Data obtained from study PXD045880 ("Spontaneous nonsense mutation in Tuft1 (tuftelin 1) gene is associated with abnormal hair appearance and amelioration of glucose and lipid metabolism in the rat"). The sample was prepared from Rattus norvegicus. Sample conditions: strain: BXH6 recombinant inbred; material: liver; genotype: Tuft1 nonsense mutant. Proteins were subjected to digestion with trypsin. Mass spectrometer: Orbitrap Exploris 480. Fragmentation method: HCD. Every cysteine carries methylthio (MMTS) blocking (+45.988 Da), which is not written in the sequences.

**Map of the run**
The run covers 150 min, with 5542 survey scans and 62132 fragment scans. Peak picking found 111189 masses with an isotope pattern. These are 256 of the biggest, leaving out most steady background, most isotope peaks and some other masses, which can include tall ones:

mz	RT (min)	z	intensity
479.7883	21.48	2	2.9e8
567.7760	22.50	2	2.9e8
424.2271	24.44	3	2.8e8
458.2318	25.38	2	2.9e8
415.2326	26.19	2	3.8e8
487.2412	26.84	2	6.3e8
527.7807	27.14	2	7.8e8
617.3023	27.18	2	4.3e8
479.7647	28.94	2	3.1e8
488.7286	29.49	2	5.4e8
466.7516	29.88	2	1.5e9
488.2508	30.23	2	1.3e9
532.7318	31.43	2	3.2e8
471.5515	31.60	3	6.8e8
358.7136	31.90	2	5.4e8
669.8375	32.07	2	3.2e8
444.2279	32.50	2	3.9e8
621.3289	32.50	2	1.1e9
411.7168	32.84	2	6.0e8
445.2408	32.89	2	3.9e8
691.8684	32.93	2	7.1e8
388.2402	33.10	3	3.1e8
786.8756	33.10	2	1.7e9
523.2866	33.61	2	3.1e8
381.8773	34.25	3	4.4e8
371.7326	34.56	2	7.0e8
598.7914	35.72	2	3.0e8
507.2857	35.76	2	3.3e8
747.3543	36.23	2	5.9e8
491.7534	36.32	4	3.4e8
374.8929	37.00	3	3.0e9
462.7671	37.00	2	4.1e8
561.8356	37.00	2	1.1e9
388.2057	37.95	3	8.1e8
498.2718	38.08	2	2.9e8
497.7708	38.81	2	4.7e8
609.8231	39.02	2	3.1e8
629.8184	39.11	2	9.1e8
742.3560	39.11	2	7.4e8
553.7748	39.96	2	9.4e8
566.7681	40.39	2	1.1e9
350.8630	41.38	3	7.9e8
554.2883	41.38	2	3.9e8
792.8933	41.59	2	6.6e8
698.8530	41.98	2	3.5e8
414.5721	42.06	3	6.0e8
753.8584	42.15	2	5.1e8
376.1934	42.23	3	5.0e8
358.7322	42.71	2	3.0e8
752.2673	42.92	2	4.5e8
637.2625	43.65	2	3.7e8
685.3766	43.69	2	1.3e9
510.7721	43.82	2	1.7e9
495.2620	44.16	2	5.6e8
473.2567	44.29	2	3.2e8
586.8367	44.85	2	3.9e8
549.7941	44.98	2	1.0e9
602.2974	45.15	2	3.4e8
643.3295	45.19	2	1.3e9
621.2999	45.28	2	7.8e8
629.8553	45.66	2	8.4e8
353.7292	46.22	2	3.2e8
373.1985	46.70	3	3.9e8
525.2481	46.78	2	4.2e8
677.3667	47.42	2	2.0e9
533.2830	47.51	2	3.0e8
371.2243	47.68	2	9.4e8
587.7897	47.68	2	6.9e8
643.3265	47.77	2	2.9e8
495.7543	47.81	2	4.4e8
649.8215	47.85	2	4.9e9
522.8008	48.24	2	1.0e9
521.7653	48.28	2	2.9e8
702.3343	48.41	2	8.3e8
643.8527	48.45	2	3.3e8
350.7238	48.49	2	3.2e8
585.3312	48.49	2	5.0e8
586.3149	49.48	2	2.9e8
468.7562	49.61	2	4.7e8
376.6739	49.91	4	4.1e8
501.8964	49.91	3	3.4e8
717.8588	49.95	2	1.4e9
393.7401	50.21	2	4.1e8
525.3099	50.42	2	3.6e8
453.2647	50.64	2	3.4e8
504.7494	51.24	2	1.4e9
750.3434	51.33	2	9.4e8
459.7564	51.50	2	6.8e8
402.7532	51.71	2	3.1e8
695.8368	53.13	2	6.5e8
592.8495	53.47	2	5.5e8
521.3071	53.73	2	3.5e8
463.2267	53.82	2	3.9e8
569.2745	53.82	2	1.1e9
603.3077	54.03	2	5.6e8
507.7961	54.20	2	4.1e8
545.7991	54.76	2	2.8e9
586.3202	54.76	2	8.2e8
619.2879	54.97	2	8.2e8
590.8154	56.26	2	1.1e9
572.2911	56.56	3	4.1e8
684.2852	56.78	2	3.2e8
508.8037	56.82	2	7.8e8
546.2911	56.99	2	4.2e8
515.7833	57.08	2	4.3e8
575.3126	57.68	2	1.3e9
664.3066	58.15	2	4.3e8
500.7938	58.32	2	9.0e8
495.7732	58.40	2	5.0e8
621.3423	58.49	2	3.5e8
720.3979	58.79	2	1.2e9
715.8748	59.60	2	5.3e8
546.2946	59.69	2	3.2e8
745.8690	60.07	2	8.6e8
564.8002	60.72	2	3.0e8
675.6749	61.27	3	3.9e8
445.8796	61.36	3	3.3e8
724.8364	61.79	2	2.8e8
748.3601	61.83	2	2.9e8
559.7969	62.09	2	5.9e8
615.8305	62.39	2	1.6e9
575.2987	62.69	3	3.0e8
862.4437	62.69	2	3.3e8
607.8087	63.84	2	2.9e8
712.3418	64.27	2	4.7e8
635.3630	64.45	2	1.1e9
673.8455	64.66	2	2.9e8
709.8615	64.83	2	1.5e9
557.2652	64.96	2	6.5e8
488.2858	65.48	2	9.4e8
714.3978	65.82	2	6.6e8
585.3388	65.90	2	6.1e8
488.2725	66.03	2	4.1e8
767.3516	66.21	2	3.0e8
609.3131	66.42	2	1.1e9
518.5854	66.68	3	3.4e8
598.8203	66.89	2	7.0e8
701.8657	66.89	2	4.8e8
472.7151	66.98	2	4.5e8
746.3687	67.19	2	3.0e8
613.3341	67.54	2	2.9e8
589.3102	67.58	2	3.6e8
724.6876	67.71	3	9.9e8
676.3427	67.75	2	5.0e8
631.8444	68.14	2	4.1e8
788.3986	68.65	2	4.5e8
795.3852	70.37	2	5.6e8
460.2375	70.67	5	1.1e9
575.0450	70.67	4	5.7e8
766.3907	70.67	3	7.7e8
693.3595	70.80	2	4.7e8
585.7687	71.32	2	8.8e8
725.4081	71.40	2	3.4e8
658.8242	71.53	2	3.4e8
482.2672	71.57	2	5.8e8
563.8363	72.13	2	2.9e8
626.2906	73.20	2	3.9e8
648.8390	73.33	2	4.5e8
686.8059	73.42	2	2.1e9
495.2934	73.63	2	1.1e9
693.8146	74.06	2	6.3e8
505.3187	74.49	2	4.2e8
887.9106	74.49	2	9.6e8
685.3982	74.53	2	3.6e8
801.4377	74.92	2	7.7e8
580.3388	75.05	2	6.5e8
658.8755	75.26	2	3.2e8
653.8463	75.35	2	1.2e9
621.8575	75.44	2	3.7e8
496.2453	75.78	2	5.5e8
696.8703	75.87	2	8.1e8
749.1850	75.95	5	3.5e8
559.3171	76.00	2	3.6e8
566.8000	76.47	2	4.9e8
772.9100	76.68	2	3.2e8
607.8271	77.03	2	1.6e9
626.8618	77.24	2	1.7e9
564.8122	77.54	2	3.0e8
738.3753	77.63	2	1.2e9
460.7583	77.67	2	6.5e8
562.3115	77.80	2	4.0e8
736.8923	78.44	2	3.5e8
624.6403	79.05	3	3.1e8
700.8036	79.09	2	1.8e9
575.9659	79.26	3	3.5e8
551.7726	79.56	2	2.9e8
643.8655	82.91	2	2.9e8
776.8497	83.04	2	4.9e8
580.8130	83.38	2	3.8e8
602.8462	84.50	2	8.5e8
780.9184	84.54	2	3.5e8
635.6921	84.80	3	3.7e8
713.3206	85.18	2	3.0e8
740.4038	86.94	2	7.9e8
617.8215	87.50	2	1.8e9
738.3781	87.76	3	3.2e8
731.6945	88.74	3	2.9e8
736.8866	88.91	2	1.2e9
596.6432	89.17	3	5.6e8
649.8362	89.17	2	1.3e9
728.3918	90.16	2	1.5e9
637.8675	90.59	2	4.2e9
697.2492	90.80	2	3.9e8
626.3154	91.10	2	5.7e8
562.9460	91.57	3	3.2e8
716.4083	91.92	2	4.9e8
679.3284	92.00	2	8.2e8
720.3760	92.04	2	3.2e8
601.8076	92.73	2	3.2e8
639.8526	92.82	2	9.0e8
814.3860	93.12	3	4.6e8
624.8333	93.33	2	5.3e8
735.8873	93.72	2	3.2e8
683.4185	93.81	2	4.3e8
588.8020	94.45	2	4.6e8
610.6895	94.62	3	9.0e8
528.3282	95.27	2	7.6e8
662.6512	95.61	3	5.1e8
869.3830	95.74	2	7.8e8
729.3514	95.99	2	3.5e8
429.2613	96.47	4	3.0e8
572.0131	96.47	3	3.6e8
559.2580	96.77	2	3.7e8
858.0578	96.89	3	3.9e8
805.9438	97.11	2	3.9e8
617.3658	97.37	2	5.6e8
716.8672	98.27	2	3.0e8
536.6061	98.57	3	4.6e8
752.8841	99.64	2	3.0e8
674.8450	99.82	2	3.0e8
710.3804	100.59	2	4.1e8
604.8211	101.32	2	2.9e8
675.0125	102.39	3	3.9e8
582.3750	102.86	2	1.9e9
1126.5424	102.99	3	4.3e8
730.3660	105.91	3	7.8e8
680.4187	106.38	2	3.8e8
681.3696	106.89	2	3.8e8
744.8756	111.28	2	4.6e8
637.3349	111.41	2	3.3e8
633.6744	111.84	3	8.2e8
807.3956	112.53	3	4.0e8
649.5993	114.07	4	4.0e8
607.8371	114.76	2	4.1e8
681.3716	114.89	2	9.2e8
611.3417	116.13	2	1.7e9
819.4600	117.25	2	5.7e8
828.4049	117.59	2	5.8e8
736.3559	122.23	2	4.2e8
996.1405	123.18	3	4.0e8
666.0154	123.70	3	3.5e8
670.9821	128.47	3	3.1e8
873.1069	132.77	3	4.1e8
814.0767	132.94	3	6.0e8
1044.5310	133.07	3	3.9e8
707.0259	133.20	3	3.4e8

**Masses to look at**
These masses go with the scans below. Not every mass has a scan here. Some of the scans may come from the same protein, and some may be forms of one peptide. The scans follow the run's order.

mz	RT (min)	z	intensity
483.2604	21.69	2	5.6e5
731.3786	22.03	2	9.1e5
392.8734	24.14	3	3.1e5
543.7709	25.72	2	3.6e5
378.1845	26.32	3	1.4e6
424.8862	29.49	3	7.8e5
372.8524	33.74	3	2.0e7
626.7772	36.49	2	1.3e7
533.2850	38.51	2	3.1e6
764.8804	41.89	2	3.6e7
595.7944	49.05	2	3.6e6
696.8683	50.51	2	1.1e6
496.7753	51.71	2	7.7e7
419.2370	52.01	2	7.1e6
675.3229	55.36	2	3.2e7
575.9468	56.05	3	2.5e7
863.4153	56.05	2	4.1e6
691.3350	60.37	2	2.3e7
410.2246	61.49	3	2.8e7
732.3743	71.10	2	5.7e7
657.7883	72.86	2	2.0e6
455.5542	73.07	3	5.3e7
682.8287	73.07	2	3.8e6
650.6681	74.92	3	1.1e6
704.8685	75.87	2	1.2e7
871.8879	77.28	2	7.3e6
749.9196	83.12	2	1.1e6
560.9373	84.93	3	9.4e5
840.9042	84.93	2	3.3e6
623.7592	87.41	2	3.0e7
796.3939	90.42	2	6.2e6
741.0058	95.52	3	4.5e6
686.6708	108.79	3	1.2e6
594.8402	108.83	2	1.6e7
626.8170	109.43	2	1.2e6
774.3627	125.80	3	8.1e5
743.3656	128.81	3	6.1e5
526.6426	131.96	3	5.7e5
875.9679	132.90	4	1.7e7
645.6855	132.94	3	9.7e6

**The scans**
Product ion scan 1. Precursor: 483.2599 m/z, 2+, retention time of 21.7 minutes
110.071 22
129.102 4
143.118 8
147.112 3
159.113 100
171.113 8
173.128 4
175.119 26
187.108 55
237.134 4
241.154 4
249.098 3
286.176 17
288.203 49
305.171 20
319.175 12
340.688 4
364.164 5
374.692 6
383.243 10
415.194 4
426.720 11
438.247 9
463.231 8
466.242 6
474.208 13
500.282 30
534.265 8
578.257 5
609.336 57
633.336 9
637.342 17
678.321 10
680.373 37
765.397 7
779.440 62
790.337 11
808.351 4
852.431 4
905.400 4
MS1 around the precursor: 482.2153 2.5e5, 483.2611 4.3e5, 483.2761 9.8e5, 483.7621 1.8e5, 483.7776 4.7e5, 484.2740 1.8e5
Sequence: LSQHPDIR
Confidence: highly likely, 90%
Fragment matches:
110.071	imm. H
173.128	a2+
175.119	y1+
288.203	y2+
319.175	y5++
374.692	y6-NH3++
426.720	y7++
438.247	a4+
463.231	internal-HPDI
466.242	b4+
500.282	y4+
637.342	y5+
678.321	b6+
765.397	y6+
852.431	y7+

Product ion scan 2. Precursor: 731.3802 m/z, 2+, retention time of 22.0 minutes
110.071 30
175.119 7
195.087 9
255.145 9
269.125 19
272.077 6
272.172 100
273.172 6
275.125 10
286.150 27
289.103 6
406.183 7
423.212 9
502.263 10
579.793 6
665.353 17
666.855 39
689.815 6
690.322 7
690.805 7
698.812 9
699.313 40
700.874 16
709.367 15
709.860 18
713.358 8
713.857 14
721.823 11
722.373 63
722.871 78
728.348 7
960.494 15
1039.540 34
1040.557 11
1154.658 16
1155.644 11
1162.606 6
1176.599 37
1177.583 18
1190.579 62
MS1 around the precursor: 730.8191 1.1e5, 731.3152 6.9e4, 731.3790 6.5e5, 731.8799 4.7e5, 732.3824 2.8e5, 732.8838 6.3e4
Sequence: ERHPLTPETEPR
Confidence: almost certain, 99%
Fragment matches:
110.071	imm. H
175.119	y1+
255.145	y2-NH3+
269.125	b2-NH3+
272.172	y2+
286.150	b2+
406.183	b3-NH3+
423.212	b3+
502.263	y4+
579.793	y10-H2O++
666.855	y11++
722.373	parent-H2O++
722.871	parent-NH3++
728.348	y6+
960.494	b8+
1039.540	y9+
1176.599	y10+
1190.579	b10+

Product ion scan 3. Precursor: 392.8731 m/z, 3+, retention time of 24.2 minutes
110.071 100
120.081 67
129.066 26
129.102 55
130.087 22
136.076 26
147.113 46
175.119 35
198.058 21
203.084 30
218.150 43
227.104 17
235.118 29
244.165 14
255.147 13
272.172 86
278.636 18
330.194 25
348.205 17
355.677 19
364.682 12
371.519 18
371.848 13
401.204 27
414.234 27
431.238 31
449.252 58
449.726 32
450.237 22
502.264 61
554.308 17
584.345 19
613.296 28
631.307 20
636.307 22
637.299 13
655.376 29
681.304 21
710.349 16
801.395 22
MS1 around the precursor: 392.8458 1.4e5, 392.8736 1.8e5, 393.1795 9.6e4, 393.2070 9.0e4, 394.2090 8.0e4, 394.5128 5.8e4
Compared with scan 2, this peptide measures about 285.15 Da lighter. Recurring here: scan 2's y1+, y2+ and y4+.
Sequence: HPLTPETEPR
Confidence: almost certain, 99%
Fragment matches:
110.071	imm. H
175.119	y1+
227.104	internal-PE
235.118	b2+
255.147	y2-NH3+
272.172	y2+
330.194	b3-H2O+
348.205	b3+
355.677	y6-H2O++
364.682	y6++
431.238	b4-H2O+
449.252	b4+
502.264	y4+
613.296	y5-H2O+
631.307	y5+
710.349	y6-H2O+

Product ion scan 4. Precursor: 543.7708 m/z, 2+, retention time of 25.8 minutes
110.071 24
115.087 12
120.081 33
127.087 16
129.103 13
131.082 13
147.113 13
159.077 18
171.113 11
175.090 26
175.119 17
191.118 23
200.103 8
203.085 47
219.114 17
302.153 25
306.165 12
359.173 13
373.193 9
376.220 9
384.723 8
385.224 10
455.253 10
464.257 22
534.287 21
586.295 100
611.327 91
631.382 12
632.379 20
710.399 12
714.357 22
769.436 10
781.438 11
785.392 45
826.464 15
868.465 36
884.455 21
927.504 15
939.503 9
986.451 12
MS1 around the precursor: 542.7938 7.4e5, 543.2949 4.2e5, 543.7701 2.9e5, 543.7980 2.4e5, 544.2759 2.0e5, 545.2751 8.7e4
Sequence: AMVAQPAENR
Confidence: almost certain, 99%
Fragment matches:
175.090	a2+
175.119	y1+
203.085	b2+
302.153	b3+
373.193	b4+
586.295	y5+
714.357	y6+
785.392	y7+
884.455	y8+

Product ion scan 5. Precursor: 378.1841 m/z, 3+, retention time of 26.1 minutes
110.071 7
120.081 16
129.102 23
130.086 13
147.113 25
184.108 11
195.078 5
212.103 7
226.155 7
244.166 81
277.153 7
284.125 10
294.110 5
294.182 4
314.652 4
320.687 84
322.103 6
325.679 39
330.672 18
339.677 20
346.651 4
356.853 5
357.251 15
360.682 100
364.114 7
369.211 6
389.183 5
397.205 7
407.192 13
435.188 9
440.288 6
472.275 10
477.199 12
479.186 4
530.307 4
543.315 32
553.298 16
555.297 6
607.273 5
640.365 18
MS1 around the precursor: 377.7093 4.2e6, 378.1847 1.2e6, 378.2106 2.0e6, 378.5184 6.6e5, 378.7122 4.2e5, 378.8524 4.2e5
Sequence: GHM(ox)HVNFFK
Confidence: highly likely, 90%
Fragment matches:
110.071	imm. H
120.081	imm. F
129.102	y1-H2O+
130.086	y1-NH3+
147.113	y1+
277.153	y2-NH3+
294.182	y2+
346.651	b6++
356.853	parent-CH4SO+++
479.186	b4+
555.297	y4+
Likely interfering peptide: NPADLPK (2+, m/z 377.71): b2+ 212.103, y2+ 244.166, y3+ 357.251, y4+ 472.275, y5+ 543.315, y6+ 640.365

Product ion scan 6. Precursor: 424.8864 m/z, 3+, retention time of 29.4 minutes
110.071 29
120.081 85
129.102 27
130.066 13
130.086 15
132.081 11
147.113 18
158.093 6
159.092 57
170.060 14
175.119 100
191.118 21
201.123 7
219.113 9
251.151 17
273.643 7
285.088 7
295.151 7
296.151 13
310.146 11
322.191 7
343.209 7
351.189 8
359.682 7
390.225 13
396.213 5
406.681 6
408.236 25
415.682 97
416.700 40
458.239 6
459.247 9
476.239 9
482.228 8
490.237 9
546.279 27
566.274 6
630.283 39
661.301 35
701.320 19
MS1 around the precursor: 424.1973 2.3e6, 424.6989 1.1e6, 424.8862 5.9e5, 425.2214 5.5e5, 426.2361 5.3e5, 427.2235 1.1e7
Sequence: RGHMHVNFFK
Confidence: almost certain, 99%
Fragment matches:
110.071	imm. H
120.081	imm. F
129.102	y1-H2O+
130.086	y1-NH3+
147.113	y1+
310.146	b5++
351.189	b3+
359.682	b6++
396.213	y6++
416.700	b7++
482.228	b4+
490.237	b8++

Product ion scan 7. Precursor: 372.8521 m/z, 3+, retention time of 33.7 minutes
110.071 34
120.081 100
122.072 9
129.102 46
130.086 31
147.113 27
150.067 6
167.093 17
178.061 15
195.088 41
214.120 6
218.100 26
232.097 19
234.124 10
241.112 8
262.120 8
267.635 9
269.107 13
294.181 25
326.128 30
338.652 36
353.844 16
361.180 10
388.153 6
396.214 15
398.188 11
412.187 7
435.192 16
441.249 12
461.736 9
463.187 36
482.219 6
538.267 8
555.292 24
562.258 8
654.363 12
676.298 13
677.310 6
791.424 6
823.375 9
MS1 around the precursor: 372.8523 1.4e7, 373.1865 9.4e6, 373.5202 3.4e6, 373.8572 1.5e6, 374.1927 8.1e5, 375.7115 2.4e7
Against scan 5, the neutral mass is about 16.00 Da lighter. The peaks in common include that scan's y1+, y2+ and y4+. Shifted by that mass, divided by the ion's charge: scan 5's b4+ to 463.187, b6++ to 338.652.
Sequence: GHMHVNFFK
Confidence: almost certain, 99%
Fragment matches:
110.071	imm. H
120.081	imm. F
129.102	y1-H2O+
130.086	y1-NH3+
147.113	y1+
167.093	a2+
195.088	b2+
214.120	internal-VN
232.097	b4++
234.124	internal-NF-CO
241.112	internal-HM-CO
262.120	internal-NF
269.107	internal-HM
294.181	y2+
326.128	b3+
338.652	b6++
353.844	y8+++
396.214	y6++
412.187	b7++
435.192	a4+
441.249	y3+
461.736	y7++
463.187	b4+
482.219	internal-MHVN
538.267	y4-NH3+
555.292	y4+
562.258	b5+
654.363	y5+
676.298	b6+
791.424	y6+
823.375	b7+

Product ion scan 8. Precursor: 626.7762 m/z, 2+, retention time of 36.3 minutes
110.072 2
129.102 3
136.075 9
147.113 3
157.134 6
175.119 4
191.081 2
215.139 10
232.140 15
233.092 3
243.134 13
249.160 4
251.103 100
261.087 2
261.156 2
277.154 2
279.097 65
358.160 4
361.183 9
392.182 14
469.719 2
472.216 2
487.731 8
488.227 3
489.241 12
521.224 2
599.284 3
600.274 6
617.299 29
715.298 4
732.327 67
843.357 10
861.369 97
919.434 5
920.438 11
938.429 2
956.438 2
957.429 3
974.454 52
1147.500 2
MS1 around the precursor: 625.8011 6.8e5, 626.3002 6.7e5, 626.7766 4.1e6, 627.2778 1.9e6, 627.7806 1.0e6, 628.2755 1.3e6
Sequence: DYLEDQQEGR
Confidence: almost certain, 99%
Fragment matches:
136.075	imm. Y
175.119	y1+
215.139	internal-LE-CO
232.140	y2+
243.134	internal-LE
249.160	internal-YL-CO
251.103	a2+
261.087	b2-H2O+
277.154	internal-YL
279.097	b2+
358.160	internal-LED
361.183	y3+
392.182	b3+
472.216	y4-NH3+
487.731	y8++
489.241	y4+
521.224	b4+
599.284	y5-H2O+
600.274	y5-NH3+
617.299	y5+
715.298	y6-NH3+
732.327	y6+
843.357	y7-H2O+
861.369	y7+
956.438	y8-H2O+
957.429	y8-NH3+
974.454	y8+

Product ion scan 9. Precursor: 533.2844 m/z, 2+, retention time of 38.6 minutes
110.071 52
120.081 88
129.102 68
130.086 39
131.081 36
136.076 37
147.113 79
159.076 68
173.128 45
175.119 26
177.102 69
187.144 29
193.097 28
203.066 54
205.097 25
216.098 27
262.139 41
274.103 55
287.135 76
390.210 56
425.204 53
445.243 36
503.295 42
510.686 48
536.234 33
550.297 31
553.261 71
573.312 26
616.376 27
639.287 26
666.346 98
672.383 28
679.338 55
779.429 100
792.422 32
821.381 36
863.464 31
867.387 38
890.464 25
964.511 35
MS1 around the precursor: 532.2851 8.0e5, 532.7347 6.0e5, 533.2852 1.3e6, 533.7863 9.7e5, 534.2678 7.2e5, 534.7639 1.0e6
Sequence: TGQLIQYDK
Confidence: almost certain, 99%
Fragment matches:
129.102	y1-H2O+
130.086	y1-NH3+
131.081	a2+
136.076	imm. Y
147.113	y1+
159.076	b2+
262.139	y2+
287.135	b3+
425.204	y3+
445.243	y7-H2O++
536.234	y4-NH3+
553.261	y4+
666.346	y5+
779.429	y6+
890.464	y7-NH3+
964.511	y8+

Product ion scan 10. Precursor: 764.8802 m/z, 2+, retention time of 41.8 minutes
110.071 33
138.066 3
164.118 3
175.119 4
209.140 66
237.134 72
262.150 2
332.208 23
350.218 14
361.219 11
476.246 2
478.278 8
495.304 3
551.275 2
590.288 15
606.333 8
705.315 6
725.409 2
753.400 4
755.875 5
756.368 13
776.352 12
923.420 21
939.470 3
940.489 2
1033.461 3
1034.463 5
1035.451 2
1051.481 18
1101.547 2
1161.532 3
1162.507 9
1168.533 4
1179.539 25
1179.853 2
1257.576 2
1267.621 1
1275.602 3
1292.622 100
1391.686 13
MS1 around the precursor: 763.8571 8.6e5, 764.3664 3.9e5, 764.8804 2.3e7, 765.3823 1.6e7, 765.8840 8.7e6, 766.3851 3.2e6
Sequence: HVLQQFADNDVSR
Confidence: almost certain, 99%
Fragment matches:
110.071	imm. H
175.119	y1+
209.140	a2+
237.134	b2+
262.150	y2+
332.208	b3-H2O+
350.218	b3+
361.219	y3+
476.246	y4+
478.278	b4+
590.288	y5+
606.333	b5+
705.315	y6+
725.409	a6+
753.400	b6+
755.875	parent-H2O++
756.368	parent-NH3++
776.352	y7+
923.420	y8+
939.470	b8+
1033.461	y9-H2O+
1051.481	y9+
1161.532	y10-H2O+
1162.507	y10-NH3+
1168.533	b10+
1179.539	y10+
1275.602	y11-NH3+
1292.622	y11+
1391.686	y12+

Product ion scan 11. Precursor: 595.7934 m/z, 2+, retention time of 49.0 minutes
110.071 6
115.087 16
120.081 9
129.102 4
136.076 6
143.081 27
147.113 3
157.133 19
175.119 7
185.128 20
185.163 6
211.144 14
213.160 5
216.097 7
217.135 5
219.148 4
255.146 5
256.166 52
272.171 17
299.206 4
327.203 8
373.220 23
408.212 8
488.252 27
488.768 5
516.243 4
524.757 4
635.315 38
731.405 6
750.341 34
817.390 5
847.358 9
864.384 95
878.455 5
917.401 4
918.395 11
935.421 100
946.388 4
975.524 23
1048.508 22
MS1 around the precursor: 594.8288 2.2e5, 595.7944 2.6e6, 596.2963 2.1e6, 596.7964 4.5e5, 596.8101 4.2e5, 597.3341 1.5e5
Sequence: AALANDFDTPR
Confidence: almost certain, 99%
Fragment matches:
115.087	a2+
120.081	imm. F
143.081	b2+
157.133	internal-AL-CO
175.119	y1+
185.128	internal-AL
255.146	y2-NH3+
256.166	b3+
272.171	y2+
299.206	a4+
327.203	b4+
373.220	y3+
488.252	y4+
516.243	y9-NH3++
524.757	y9++
635.315	y5+
750.341	y6+
847.358	y7-NH3+
864.384	y7+
918.395	y8-NH3+
935.421	y8+
1048.508	y9+

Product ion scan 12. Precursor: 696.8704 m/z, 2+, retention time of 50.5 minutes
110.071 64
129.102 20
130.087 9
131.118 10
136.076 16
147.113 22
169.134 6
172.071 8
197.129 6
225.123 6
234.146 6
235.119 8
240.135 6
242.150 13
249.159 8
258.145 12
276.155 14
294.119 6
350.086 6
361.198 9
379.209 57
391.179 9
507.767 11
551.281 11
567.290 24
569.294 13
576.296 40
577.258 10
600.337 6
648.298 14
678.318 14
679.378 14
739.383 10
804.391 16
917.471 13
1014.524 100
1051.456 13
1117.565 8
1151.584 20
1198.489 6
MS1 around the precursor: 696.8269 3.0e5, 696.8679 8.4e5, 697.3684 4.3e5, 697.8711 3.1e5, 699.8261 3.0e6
Sequence: LQHPLGVAWDEK
Confidence: almost certain, 99%
Fragment matches:
110.071	imm. H
129.102	y1-H2O+
130.087	y1-NH3+
147.113	y1+
225.123	b2-NH3+
235.119	internal-HP
242.150	b2+
258.145	y2-H2O+
276.155	y2+
361.198	b3-H2O+
379.209	b3+
391.179	y3+
507.767	y9++
567.290	y10-H2O++
576.296	y10++
577.258	y4+
648.298	y5+
804.391	y7+
917.471	y8+
1014.524	y9+
1151.584	y10+

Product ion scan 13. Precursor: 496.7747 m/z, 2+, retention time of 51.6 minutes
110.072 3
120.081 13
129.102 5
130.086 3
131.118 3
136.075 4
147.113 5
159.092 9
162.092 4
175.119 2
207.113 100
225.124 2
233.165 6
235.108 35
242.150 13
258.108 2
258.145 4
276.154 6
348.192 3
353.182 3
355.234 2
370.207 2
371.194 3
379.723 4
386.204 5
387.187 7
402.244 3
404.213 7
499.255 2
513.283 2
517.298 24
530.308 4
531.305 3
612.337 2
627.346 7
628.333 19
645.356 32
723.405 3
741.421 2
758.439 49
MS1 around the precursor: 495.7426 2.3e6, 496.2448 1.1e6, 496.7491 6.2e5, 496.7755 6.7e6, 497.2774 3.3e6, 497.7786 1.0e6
Sequence: SFIQLQEK
Confidence: almost certain, 99%
Fragment matches:
120.081	imm. F
129.102	y1-H2O+
130.086	y1-NH3+
147.113	y1+
207.113	a2+
235.108	b2+
242.150	internal-IQ
258.108	internal-QE
258.145	y2-H2O+
276.154	y2+
348.192	b3+
353.182	internal-LQE-H2O
355.234	internal-IQL
370.207	internal-QLQ
371.194	internal-LQE
379.723	y6++
386.204	y3-H2O+
387.187	y3-NH3+
404.213	y3+
517.298	y4+
627.346	y5-H2O+
628.333	y5-NH3+
645.356	y5+
758.439	y6+

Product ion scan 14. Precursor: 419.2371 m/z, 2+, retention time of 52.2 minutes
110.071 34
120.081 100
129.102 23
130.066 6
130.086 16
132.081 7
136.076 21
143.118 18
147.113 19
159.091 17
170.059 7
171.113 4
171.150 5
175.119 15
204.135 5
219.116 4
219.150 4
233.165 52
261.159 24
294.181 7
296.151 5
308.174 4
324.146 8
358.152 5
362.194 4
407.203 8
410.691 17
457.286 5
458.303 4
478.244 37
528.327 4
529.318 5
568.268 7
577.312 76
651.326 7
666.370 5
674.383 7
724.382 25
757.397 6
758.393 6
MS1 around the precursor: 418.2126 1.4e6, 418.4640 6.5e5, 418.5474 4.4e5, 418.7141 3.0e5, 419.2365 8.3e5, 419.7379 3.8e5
Sequence: LFVATMR
Confidence: almost certain, 98%
Fragment matches:
120.081	imm. F
143.118	internal-VA-CO
171.113	internal-VA
175.119	y1+
233.165	a2+
261.159	b2+
407.203	y3+
478.244	y4+
577.312	y5+
724.382	y6+

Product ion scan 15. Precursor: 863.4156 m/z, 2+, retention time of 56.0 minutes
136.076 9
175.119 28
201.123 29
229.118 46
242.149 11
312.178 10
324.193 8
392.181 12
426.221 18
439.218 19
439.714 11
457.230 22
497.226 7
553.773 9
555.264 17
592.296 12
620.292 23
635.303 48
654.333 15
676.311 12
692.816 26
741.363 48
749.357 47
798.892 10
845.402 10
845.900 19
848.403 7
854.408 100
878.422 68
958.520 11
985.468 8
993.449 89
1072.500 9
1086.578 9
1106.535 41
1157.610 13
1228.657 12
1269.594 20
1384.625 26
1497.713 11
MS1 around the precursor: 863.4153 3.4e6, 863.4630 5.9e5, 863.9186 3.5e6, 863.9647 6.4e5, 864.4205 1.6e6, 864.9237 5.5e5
Sequence: EVLDYIDHSVENHR
Confidence: almost certain, 99%
Fragment matches:
136.076	imm. Y
175.119	y1+
201.123	a2+
229.118	b2+
312.178	y2+
324.193	b3-H2O+
392.181	internal-LDY
426.221	y3+
439.218	b4-H2O+
439.714	y7++
457.230	b4+
497.226	y8++
553.773	y9++
555.264	y4+
592.296	a5+
620.292	b5+
635.303	y10++
654.333	y5+
692.816	y11++
741.363	y6+
749.357	y12++
798.892	y13++
848.403	b7+
854.408	parent-H2O++
878.422	y7+
985.468	b8+
993.449	y8+
1072.500	b9+
1106.535	y9+
1269.594	y10+
1384.625	y11+
1497.713	y12+
Likely interfering peptide: LQQQAAQAAQELAVEK (2+, m/z 863.46): b2+ 242.149, y9+ 958.520, y10+ 1086.578, y11+ 1157.610, y12+ 1228.657

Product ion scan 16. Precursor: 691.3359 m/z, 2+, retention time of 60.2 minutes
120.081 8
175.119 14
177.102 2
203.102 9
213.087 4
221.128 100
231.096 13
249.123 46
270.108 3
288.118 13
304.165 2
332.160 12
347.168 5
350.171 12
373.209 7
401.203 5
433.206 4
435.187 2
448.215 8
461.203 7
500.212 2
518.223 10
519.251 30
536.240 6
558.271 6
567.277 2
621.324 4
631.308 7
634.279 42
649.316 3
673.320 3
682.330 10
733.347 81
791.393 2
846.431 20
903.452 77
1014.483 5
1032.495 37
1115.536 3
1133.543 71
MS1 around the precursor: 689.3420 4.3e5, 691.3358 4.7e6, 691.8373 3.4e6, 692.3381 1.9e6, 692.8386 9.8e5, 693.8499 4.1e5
Sequence: TFTEGIVDATGDR
Confidence: almost certain, 99%
Fragment matches:
120.081	imm. F
175.119	y1+
203.102	internal-TE-CO
213.087	internal-TE-H2O
221.128	a2+
231.096	internal-TE
249.123	b2+
270.108	internal-TEG-H2O
288.118	internal-TEG
332.160	b3-H2O+
347.168	y3+
350.171	b3+
401.203	internal-TEGI
435.187	internal-FTEG
448.215	y4+
461.203	b4-H2O+
518.223	b5-H2O+
519.251	y5+
536.240	b5+
558.271	y11-H2O++
567.277	y11++
621.324	a6+
631.308	b6-H2O+
634.279	y6+
649.316	b6+
682.330	parent-H2O++
733.347	y7+
846.431	y8+
903.452	y9+
1014.483	y10-H2O+
1032.495	y10+
1115.536	y11-H2O+
1133.543	y11+

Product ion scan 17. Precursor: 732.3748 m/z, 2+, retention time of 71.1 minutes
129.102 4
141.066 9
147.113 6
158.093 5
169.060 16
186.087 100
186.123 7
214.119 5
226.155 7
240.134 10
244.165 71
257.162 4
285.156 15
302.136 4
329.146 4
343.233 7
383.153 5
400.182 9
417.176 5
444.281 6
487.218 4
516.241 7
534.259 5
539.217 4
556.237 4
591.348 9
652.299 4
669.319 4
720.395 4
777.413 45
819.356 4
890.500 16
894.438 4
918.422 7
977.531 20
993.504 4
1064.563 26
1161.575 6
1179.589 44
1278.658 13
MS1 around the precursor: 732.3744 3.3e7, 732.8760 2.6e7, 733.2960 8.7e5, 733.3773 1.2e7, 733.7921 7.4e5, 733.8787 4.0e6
Sequence: ANVDSSIGEFTVPK
Confidence: almost certain, 99%
Fragment matches:
129.102	y1-H2O+
147.113	y1+
158.093	a2+
169.060	b2-NH3+
186.087	b2+
186.123	internal-NV-CO
214.119	internal-NV
226.155	y2-H2O+
244.165	y2+
257.162	a3+
285.156	b3+
302.136	internal-VDS
329.146	internal-NVD
343.233	y3+
383.153	b4-NH3+
400.182	b4+
444.281	y4+
487.218	b5+
556.237	b6-H2O+
591.348	y5+
669.319	b7-H2O+
720.395	y6+
777.413	y7+
890.500	y8+
977.531	y9+
1064.563	y10+
1161.575	y11-H2O+
1179.589	y11+
1278.658	y12+

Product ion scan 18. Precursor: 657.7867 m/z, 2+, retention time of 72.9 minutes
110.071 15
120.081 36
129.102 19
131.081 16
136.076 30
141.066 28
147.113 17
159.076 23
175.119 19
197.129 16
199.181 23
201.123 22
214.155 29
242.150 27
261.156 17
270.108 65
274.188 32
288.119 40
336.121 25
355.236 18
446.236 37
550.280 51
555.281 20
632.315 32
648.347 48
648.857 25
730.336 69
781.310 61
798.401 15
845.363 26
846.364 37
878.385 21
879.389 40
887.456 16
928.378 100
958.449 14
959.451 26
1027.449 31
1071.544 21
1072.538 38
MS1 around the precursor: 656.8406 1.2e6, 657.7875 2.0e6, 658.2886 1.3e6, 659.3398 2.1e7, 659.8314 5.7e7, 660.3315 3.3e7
Sequence: ASEVFCWGQNK
Confidence: almost certain, 99%
Fragment matches:
120.081	imm. F
129.102	y1-H2O+
131.081	a2+
141.066	b2-H2O+
147.113	y1+
159.076	b2+
261.156	y2+
270.108	b3-H2O+
288.119	b3+
446.236	y4+
632.315	y5+
781.310	y6+
928.378	y7+
1027.449	y8+

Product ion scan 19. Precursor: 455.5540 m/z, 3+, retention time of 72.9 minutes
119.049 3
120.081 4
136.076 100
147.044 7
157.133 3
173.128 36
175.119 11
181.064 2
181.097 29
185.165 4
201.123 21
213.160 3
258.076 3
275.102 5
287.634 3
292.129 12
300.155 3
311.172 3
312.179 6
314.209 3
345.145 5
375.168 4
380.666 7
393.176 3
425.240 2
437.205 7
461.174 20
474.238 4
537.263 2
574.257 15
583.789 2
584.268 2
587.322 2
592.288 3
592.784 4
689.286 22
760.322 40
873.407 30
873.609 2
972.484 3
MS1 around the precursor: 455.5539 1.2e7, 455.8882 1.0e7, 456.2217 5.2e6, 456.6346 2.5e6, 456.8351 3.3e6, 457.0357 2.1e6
Sequence: YQTVIADICHR
Confidence: almost certain, 99%
Fragment matches:
136.076	imm. Y
173.128	internal-TV-CO
175.119	y1+
185.165	internal-VI-CO
201.123	internal-TV
213.160	internal-VI
275.102	b2-NH3+
287.634	y4++
292.129	b2+
300.155	internal-IAD
312.179	y2+
314.209	internal-TVI
345.145	y5++
375.168	b3-H2O+
380.666	y6++
393.176	b3+
437.205	y7++
461.174	y3+
474.238	b4-H2O+
537.263	y9++
574.257	y4+
587.322	b5-H2O+
592.288	y10-H2O++
592.784	y10-NH3++
689.286	y5+
760.322	y6+
873.407	y7+
972.484	y8+

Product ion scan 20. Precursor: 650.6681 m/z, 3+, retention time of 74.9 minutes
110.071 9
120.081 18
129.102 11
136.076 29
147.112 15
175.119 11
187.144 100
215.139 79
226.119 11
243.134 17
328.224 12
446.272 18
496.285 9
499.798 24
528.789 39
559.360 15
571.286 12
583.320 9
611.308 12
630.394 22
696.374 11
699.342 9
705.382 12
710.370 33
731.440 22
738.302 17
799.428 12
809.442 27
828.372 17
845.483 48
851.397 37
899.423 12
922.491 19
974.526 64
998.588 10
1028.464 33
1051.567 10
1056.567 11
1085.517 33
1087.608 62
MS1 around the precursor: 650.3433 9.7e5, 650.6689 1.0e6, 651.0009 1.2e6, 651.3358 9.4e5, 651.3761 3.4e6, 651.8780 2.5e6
Sequence: LRGEDQEAELVVDYVSK
Confidence: almost certain, 99%
Fragment matches:
129.102	y1-H2O+
136.076	imm. Y
147.112	y1+
496.285	y4+
571.286	b5+
611.308	y5+
699.342	b6+
710.370	y6+
809.442	y7+
828.372	b7+
899.423	b8+
1028.464	b9+
1051.567	y9+
Likely interfering peptide: TLLENTAITIGR (2+, m/z 651.38): y1+ 175.119, b2+ 215.139, b3+ 328.224, y4+ 446.272, y5+ 559.360, y6+ 630.394, y7+ 731.440, y8+ 845.483, y9+ 974.526, y10+ 1087.608

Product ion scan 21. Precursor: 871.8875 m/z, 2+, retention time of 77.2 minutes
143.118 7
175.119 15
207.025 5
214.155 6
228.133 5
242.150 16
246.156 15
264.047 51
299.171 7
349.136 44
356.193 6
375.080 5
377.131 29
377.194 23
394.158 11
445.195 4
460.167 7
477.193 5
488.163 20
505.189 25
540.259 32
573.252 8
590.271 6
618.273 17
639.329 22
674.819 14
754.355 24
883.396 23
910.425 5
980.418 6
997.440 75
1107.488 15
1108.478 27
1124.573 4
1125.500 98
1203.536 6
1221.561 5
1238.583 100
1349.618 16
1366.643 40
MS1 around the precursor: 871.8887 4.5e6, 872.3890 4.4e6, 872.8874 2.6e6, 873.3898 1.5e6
Sequence: CGGLQLQNEDVYMAR
Confidence: almost certain, 99%
Fragment matches:
175.119	y1+
207.025	b2+
214.155	internal-LQ-CO
228.133	internal-GGL
242.150	internal-LQ
246.156	y2+
264.047	b3+
299.171	internal-GLQ
349.136	a4+
356.193	internal-LQN
377.131	b4+
377.194	y3+
477.193	a5+
488.163	b5-NH3+
505.189	b5+
540.259	y4+
618.273	b6+
639.329	y5+
674.819	y11-H2O++
754.355	y6+
883.396	y7+
980.418	y8-NH3+
997.440	y8+
1107.488	y9-H2O+
1108.478	y9-NH3+
1125.500	y9+
1221.561	y10-NH3+
1238.583	y10+
1349.618	y11-NH3+
1366.643	y11+

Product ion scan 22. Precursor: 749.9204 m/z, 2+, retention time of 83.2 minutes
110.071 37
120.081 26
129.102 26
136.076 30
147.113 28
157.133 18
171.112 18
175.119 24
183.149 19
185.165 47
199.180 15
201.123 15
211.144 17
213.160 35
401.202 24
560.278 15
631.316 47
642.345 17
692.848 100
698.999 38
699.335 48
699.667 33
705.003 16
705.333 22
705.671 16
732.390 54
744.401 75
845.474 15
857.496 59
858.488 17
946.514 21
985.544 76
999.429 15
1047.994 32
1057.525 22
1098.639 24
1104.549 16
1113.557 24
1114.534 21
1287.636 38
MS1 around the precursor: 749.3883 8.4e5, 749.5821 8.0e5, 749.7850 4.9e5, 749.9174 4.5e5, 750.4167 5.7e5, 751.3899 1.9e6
Sequence: LADTLQILAQEGAR
Confidence: almost certain, 99%
Fragment matches:
157.133	a2+
175.119	y1+
401.202	b4+
560.278	y5+
631.316	y6+
642.345	b6+
744.401	y7+
985.544	y9+

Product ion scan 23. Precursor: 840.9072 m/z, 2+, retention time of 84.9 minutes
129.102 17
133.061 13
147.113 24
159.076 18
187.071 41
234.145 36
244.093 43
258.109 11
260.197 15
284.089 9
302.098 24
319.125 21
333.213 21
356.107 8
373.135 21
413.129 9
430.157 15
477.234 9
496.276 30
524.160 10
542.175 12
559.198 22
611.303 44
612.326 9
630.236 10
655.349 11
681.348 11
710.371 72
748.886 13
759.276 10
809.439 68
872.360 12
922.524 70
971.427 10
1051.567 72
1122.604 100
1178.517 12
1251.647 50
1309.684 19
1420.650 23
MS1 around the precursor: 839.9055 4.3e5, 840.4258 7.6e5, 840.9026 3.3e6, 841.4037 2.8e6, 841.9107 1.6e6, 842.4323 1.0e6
Against scan 20, this peptide measures about 269.18 Da lighter. The peaks in common include scan 20's y1+, y4+, y5+, y6+, y7+ and y9+. Shifted by that mass: scan 20's b5+ to 302.098 (b3+ here), b6+ to 430.157 (b4+ here), b7+ to 559.198 (b5+ here), b8+ to 630.236 (b6+ here), b9+ to 759.276 (b7+ here).
Sequence: GEDQEAELVVDYVSK
Confidence: almost certain, 99%
Fragment matches:
129.102	y1-H2O+
147.113	y1+
159.076	a2+
187.071	b2+
234.145	y2+
244.093	internal-DQ
258.109	internal-QE
284.089	b3-H2O+
302.098	b3+
333.213	y3+
373.135	internal-EDQ
413.129	b4-NH3+
430.157	b4+
477.234	internal-VVDY
496.276	y4+
542.175	b5-NH3+
559.198	b5+
611.303	y5+
630.236	b6+
681.348	y12-H2O++
710.371	y6+
759.276	b7+
809.439	y7+
872.360	b8+
922.524	y8+
971.427	b9+
1051.567	y9+
1122.604	y10+
1251.647	y11+

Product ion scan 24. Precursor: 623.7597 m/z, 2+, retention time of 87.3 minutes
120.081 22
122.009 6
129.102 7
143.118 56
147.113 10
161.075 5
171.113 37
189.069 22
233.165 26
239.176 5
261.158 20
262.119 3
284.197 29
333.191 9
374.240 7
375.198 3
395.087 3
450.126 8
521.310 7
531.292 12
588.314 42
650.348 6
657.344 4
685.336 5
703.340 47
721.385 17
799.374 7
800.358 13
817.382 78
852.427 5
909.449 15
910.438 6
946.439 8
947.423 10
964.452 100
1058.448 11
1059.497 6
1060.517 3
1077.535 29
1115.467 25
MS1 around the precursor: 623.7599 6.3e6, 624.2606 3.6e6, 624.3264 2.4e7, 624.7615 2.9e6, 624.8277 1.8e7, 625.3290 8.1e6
Sequence: MGCGMAEFLNK
Confidence: almost certain, 99%
Fragment matches:
120.081	imm. F
129.102	y1-H2O+
147.113	y1+
161.075	a2+
189.069	b2+
261.158	y2+
374.240	y3+
395.087	b4+
521.310	y4+
650.348	y5+
721.385	y6+
852.427	y7+
909.449	y8+
1058.448	y9+
1115.467	y10+

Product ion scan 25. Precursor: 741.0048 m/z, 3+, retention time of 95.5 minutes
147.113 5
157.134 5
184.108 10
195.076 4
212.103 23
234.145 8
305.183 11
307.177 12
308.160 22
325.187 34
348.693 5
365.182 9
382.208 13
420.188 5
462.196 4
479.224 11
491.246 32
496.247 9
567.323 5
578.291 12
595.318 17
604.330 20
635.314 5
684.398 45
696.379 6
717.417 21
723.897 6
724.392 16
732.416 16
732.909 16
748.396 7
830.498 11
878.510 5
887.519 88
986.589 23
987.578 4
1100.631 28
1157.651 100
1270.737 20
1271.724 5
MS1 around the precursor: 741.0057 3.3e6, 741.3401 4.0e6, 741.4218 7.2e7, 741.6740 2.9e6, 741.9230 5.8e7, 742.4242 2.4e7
Sequence: AISYCHETMTGWVHDVLGR
Confidence: about even, 60%
Fragment matches:
157.134	a2+
348.693	y6++
696.379	y6+
Likely interfering peptide: NPLGNVGLLIGEASK (2+, m/z 741.42): y1+ 147.113, b2+ 212.103, y2+ 234.145, y3+ 305.183, b3+ 325.187, b4+ 382.208, y5+ 491.246, b6+ 595.318, y6+ 604.330, y7+ 717.417, y8+ 830.498, b9+ 878.510, y9+ 887.519, y10+ 986.589, y11+ 1100.631, y12+ 1157.651, y13+ 1270.737

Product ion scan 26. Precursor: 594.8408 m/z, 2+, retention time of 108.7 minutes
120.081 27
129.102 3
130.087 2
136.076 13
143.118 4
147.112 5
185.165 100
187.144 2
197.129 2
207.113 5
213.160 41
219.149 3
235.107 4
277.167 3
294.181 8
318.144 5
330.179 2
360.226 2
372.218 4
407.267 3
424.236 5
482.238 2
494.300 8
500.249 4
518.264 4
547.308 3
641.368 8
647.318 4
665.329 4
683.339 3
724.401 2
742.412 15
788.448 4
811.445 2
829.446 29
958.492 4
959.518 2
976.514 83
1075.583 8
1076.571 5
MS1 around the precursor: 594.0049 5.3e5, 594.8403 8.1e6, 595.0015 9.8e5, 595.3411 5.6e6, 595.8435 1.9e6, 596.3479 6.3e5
Sequence: LVFSTFSLFK
Confidence: almost certain, 99%
Fragment matches:
120.081	imm. F
129.102	y1-H2O+
130.087	y1-NH3+
147.112	y1+
185.165	a2+
207.113	internal-FS-CO
213.160	b2+
235.107	internal-FS
294.181	y2+
360.226	b3+
407.267	y3+
494.300	y4+
641.368	y5+
724.401	y6-H2O+
742.412	y6+
811.445	y7-H2O+
829.446	y7+
958.492	y8-H2O+
976.514	y8+
1075.583	y9+

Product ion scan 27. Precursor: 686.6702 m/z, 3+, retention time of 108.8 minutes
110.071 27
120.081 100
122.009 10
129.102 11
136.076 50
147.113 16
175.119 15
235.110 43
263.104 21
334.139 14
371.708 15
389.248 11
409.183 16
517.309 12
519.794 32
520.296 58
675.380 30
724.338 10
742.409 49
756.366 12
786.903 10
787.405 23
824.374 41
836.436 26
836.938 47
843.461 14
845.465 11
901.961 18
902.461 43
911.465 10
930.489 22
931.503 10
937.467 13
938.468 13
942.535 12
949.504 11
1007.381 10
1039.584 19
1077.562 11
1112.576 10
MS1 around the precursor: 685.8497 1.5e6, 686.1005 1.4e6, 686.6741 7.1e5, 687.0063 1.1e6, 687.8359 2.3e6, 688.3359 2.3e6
Sequence: DFAANVYEAFSTPQQLEK
Confidence: highly likely, 90%
Fragment matches:
120.081	imm. F
129.102	y1-H2O+
136.076	imm. Y
147.113	y1+
235.110	a2+
263.104	b2+
334.139	b3+
371.708	y6++
742.409	y6+
843.461	y7+
930.489	y8+
1077.562	y9+

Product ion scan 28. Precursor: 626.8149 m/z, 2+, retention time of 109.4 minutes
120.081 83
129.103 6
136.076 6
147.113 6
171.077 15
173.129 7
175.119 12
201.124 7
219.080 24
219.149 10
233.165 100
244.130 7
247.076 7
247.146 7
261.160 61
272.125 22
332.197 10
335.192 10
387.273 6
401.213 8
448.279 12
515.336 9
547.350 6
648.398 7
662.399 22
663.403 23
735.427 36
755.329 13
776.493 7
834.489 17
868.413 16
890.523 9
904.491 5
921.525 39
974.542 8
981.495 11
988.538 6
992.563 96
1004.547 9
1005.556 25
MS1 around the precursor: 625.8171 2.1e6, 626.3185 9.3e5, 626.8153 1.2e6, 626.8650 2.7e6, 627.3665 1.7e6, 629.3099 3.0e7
Sequence: DGVILCTLMNK
Confidence: highly likely, 90%
Fragment matches:
129.103	y1-H2O+
147.113	y1+
244.130	a3+
261.160	y2+
272.125	b3+
755.329	y6+
868.413	y7+
981.495	y8+
Likely interfering peptide: FLASVSTVLTSK (2+, m/z 626.86): b3+ 332.197, y3+ 335.192, y4+ 448.279, y5+ 547.350, y6+ 648.398, y7+ 735.427, y9+ 921.525, y10+ 992.563

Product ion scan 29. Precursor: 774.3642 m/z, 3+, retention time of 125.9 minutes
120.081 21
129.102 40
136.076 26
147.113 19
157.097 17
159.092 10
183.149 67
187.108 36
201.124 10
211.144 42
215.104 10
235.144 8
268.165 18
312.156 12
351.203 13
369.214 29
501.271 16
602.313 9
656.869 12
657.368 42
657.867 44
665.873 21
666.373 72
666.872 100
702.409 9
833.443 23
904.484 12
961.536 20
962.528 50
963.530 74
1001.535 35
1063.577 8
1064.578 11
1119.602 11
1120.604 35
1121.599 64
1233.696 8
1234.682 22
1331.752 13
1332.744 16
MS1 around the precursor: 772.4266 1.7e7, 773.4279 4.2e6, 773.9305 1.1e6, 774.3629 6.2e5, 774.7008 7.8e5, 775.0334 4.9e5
Sequence: GVEGSWVDICNNPAMEAEILK
Confidence: highly likely, 90%
Fragment matches:
129.102	a2+
147.113	y1+
157.097	b2+
159.092	imm. W
501.271	y9++
702.409	y6+
833.443	y7+
904.484	y8+
1001.535	y9+

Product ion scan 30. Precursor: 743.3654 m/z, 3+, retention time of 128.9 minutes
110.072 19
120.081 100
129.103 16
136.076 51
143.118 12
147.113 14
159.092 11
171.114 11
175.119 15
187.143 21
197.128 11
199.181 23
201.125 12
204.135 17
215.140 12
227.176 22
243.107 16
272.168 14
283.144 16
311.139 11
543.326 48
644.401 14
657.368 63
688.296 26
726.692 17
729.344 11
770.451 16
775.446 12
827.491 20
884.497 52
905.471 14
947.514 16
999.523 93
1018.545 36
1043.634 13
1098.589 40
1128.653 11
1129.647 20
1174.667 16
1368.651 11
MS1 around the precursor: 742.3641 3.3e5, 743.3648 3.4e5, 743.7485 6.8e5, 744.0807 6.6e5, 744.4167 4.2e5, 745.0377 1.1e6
Sequence: GSADTTITISDEDFMEVVLGK
Confidence: highly likely, 90%
Fragment matches:
120.081	imm. F
129.103	y1-H2O+
147.113	y1+
204.135	y2+
644.401	y6+
729.344	b8-H2O+
775.446	y7+
905.471	y8-NH3+
1368.651	y12+
Likely interfering peptide: LLLEVSYEAIVDGGINPASLR (3+, m/z 743.75): y1+ 175.119, b2+ 227.176, y5+ 543.326, y6+ 657.368, y7+ 770.451, y9+ 884.497, b8+ 947.514, y10+ 999.523, b9+ 1018.545, y11+ 1098.589

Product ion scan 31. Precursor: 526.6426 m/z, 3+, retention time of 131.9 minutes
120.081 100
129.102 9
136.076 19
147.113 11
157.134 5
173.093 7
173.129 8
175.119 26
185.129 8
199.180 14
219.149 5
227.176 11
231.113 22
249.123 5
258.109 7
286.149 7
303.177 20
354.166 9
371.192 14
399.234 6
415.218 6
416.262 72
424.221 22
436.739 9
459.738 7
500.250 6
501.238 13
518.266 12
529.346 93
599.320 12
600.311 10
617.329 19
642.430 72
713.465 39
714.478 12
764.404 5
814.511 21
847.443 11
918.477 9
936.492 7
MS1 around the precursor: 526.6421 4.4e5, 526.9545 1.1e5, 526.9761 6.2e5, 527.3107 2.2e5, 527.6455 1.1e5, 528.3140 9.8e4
Sequence: QELFVFTALLLQR
Confidence: almost certain, 99%
Fragment matches:
120.081	imm. F
157.134	internal-AL-CO
173.093	internal-TA
175.119	y1+
185.129	internal-AL
199.180	internal-LL-CO
227.176	internal-LL
231.113	internal-FT-H2O
249.123	internal-FT
258.109	b2+
286.149	y2-NH3+
303.177	y2+
354.166	b3-NH3+
371.192	b3+
399.234	y3-NH3+
416.262	y3+
500.250	b4-H2O+
501.238	b4-NH3+
518.266	b4+
529.346	y4+
599.320	b5-H2O+
617.329	b5+
642.430	y5+
713.465	y6+
764.404	b6+
814.511	y7+
847.443	b7-H2O+
918.477	b8-H2O+
936.492	b8+

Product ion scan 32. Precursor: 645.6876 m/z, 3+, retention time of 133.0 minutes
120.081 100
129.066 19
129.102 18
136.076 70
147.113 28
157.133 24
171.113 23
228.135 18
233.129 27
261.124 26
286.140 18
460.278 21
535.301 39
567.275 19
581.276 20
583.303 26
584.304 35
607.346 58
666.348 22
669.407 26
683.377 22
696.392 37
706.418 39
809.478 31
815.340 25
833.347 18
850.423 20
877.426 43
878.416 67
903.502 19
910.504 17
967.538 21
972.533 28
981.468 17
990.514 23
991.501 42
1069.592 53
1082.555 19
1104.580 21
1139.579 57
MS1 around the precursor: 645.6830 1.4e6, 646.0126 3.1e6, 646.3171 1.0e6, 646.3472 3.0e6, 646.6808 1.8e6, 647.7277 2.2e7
Sequence: LNAGEVVIGDGGFVFALEK
Confidence: highly likely, 90%
Fragment matches:
120.081	imm. F
129.102	y1-H2O+
147.113	y1+
228.135	b2+
286.140	internal-GEV
460.278	y4+
567.275	b6-NH3+
584.304	b6+
607.346	y5+
666.348	b7-NH3+
683.377	b7+
706.418	y6+
910.504	y8+
967.538	y9+
1082.555	b12+
1139.579	y11+

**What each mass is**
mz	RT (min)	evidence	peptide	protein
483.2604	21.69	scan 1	LSQHPDIR	Aldh1l2
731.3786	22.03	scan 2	ERHPLTPETEPR	Sts
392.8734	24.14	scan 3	HPLTPETEPR	Sts
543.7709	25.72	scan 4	AMVAQPAENR	Niban1
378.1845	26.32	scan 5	GHM(ox)HVNFFK	Cyp17a1
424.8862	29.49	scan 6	RGHMHVNFFK	Cyp17a1
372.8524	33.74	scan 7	GHMHVNFFK	Cyp17a1
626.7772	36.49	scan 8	DYLEDQQEGR	Fdft1
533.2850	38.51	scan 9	TGQLIQYDK	Herc4
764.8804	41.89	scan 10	HVLQQFADNDVSR	Hsd17b4
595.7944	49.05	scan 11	AALANDFDTPR	Cars2
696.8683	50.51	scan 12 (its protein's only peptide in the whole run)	LQHPLGVAWDEK	Nhlrc2 (rests on one peptide)
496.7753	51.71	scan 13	SFIQLQEK	Cyp2b3
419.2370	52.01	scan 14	LFVATMR	Cyp2b3
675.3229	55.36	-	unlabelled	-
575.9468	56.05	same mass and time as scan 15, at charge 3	EVLDYIDHSVENHR	Cyp2b3
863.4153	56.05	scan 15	EVLDYIDHSVENHR	Cyp2b3
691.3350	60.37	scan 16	TFTEGIVDATGDR	Cyp17a1
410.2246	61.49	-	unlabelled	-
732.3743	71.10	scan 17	ANVDSSIGEFTVPK	Cyp17a1
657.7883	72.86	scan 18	ASEVFCWGQNK	Herc4
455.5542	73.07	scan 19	YQTVIADICHR	Fdft1
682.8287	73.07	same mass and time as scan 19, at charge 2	YQTVIADICHR	Fdft1
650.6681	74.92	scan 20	LRGEDQEAELVVDYVSK	Aldh1l2
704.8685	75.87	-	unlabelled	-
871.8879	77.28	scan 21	CGGLQLQNEDVYMAR	Aldh1l2
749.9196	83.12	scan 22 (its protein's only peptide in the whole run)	LADTLQILAQEGAR	Ggt1 (rests on one peptide)
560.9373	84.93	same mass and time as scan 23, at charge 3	GEDQEAELVVDYVSK	Aldh1l2
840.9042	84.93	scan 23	GEDQEAELVVDYVSK	Aldh1l2
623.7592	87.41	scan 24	MGCGMAEFLNK	Fdft1
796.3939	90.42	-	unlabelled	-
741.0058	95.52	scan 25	AISYCHETMTGWVHDVLGR (uncertain)	Ctsc, if the peptide is right
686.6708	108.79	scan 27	DFAANVYEAFSTPQQLEK	Pex3
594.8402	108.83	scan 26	LVFSTFSLFK	Cyp17a1
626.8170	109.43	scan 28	DGVILCTLMNK	a variant or close relative of Cnn3
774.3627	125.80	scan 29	GVEGSWVDICNNPAMEAEILK	Acsl4
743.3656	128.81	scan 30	GSADTTITISDEDFMEVVLGK	Hsd17b4
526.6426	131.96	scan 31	QELFVFTALLLQR	Cyp17a1
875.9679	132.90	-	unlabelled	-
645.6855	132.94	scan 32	LNAGEVVIGDGGFVFALEK	Bhmt

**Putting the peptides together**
- Scans 1, 20, 21 and 23: 4 peptides of 10-formyltetrahydrofolate dehydrogenase (Aldh1l2, A0A8I5ZRH3). These scans cover residues 389-403, 416-432 and 658-665 of its 923 residues.
- Scans 2 and 3: 2 peptides of Steryl-sulfatase (Sts, P15589). These scans cover residues 510-521 of its 577 residues.
- Scans 5, 6, 7, 16, 17, 26 and 31: 6 peptides of Steroid 17-alpha-hydroxylase/17,20 lyase (Cyp17a1, P11715). These scans cover residues 46-55, 127-136, 199-211, 374-387 and 449-461 of its 507 residues.
- Scans 8, 19 and 24: 3 peptides of Squalene synthase (Fdft1, Q02769). These scans cover residues 139-160 and 219-228 of its 416 residues.
- Scans 9 and 18: 2 peptides of Probable E3 ubiquitin-protein ligase HERC4 (Herc4, Q5PQN1). These scans cover residues 155-165 and 607-615 of its 1057 residues.
- Scans 10 and 30: 2 peptides of Peroxisomal multifunctional enzyme type 2 (Hsd17b4, P97852). These scans cover residues 542-554 and 681-701 of its 735 residues.
- Scans 13, 14 and 15: 3 peptides of Cytochrome P450 2B3 (Cyp2b3, P13107). These scans cover residues 54-61, 127-133 and 240-253 of its 491 residues.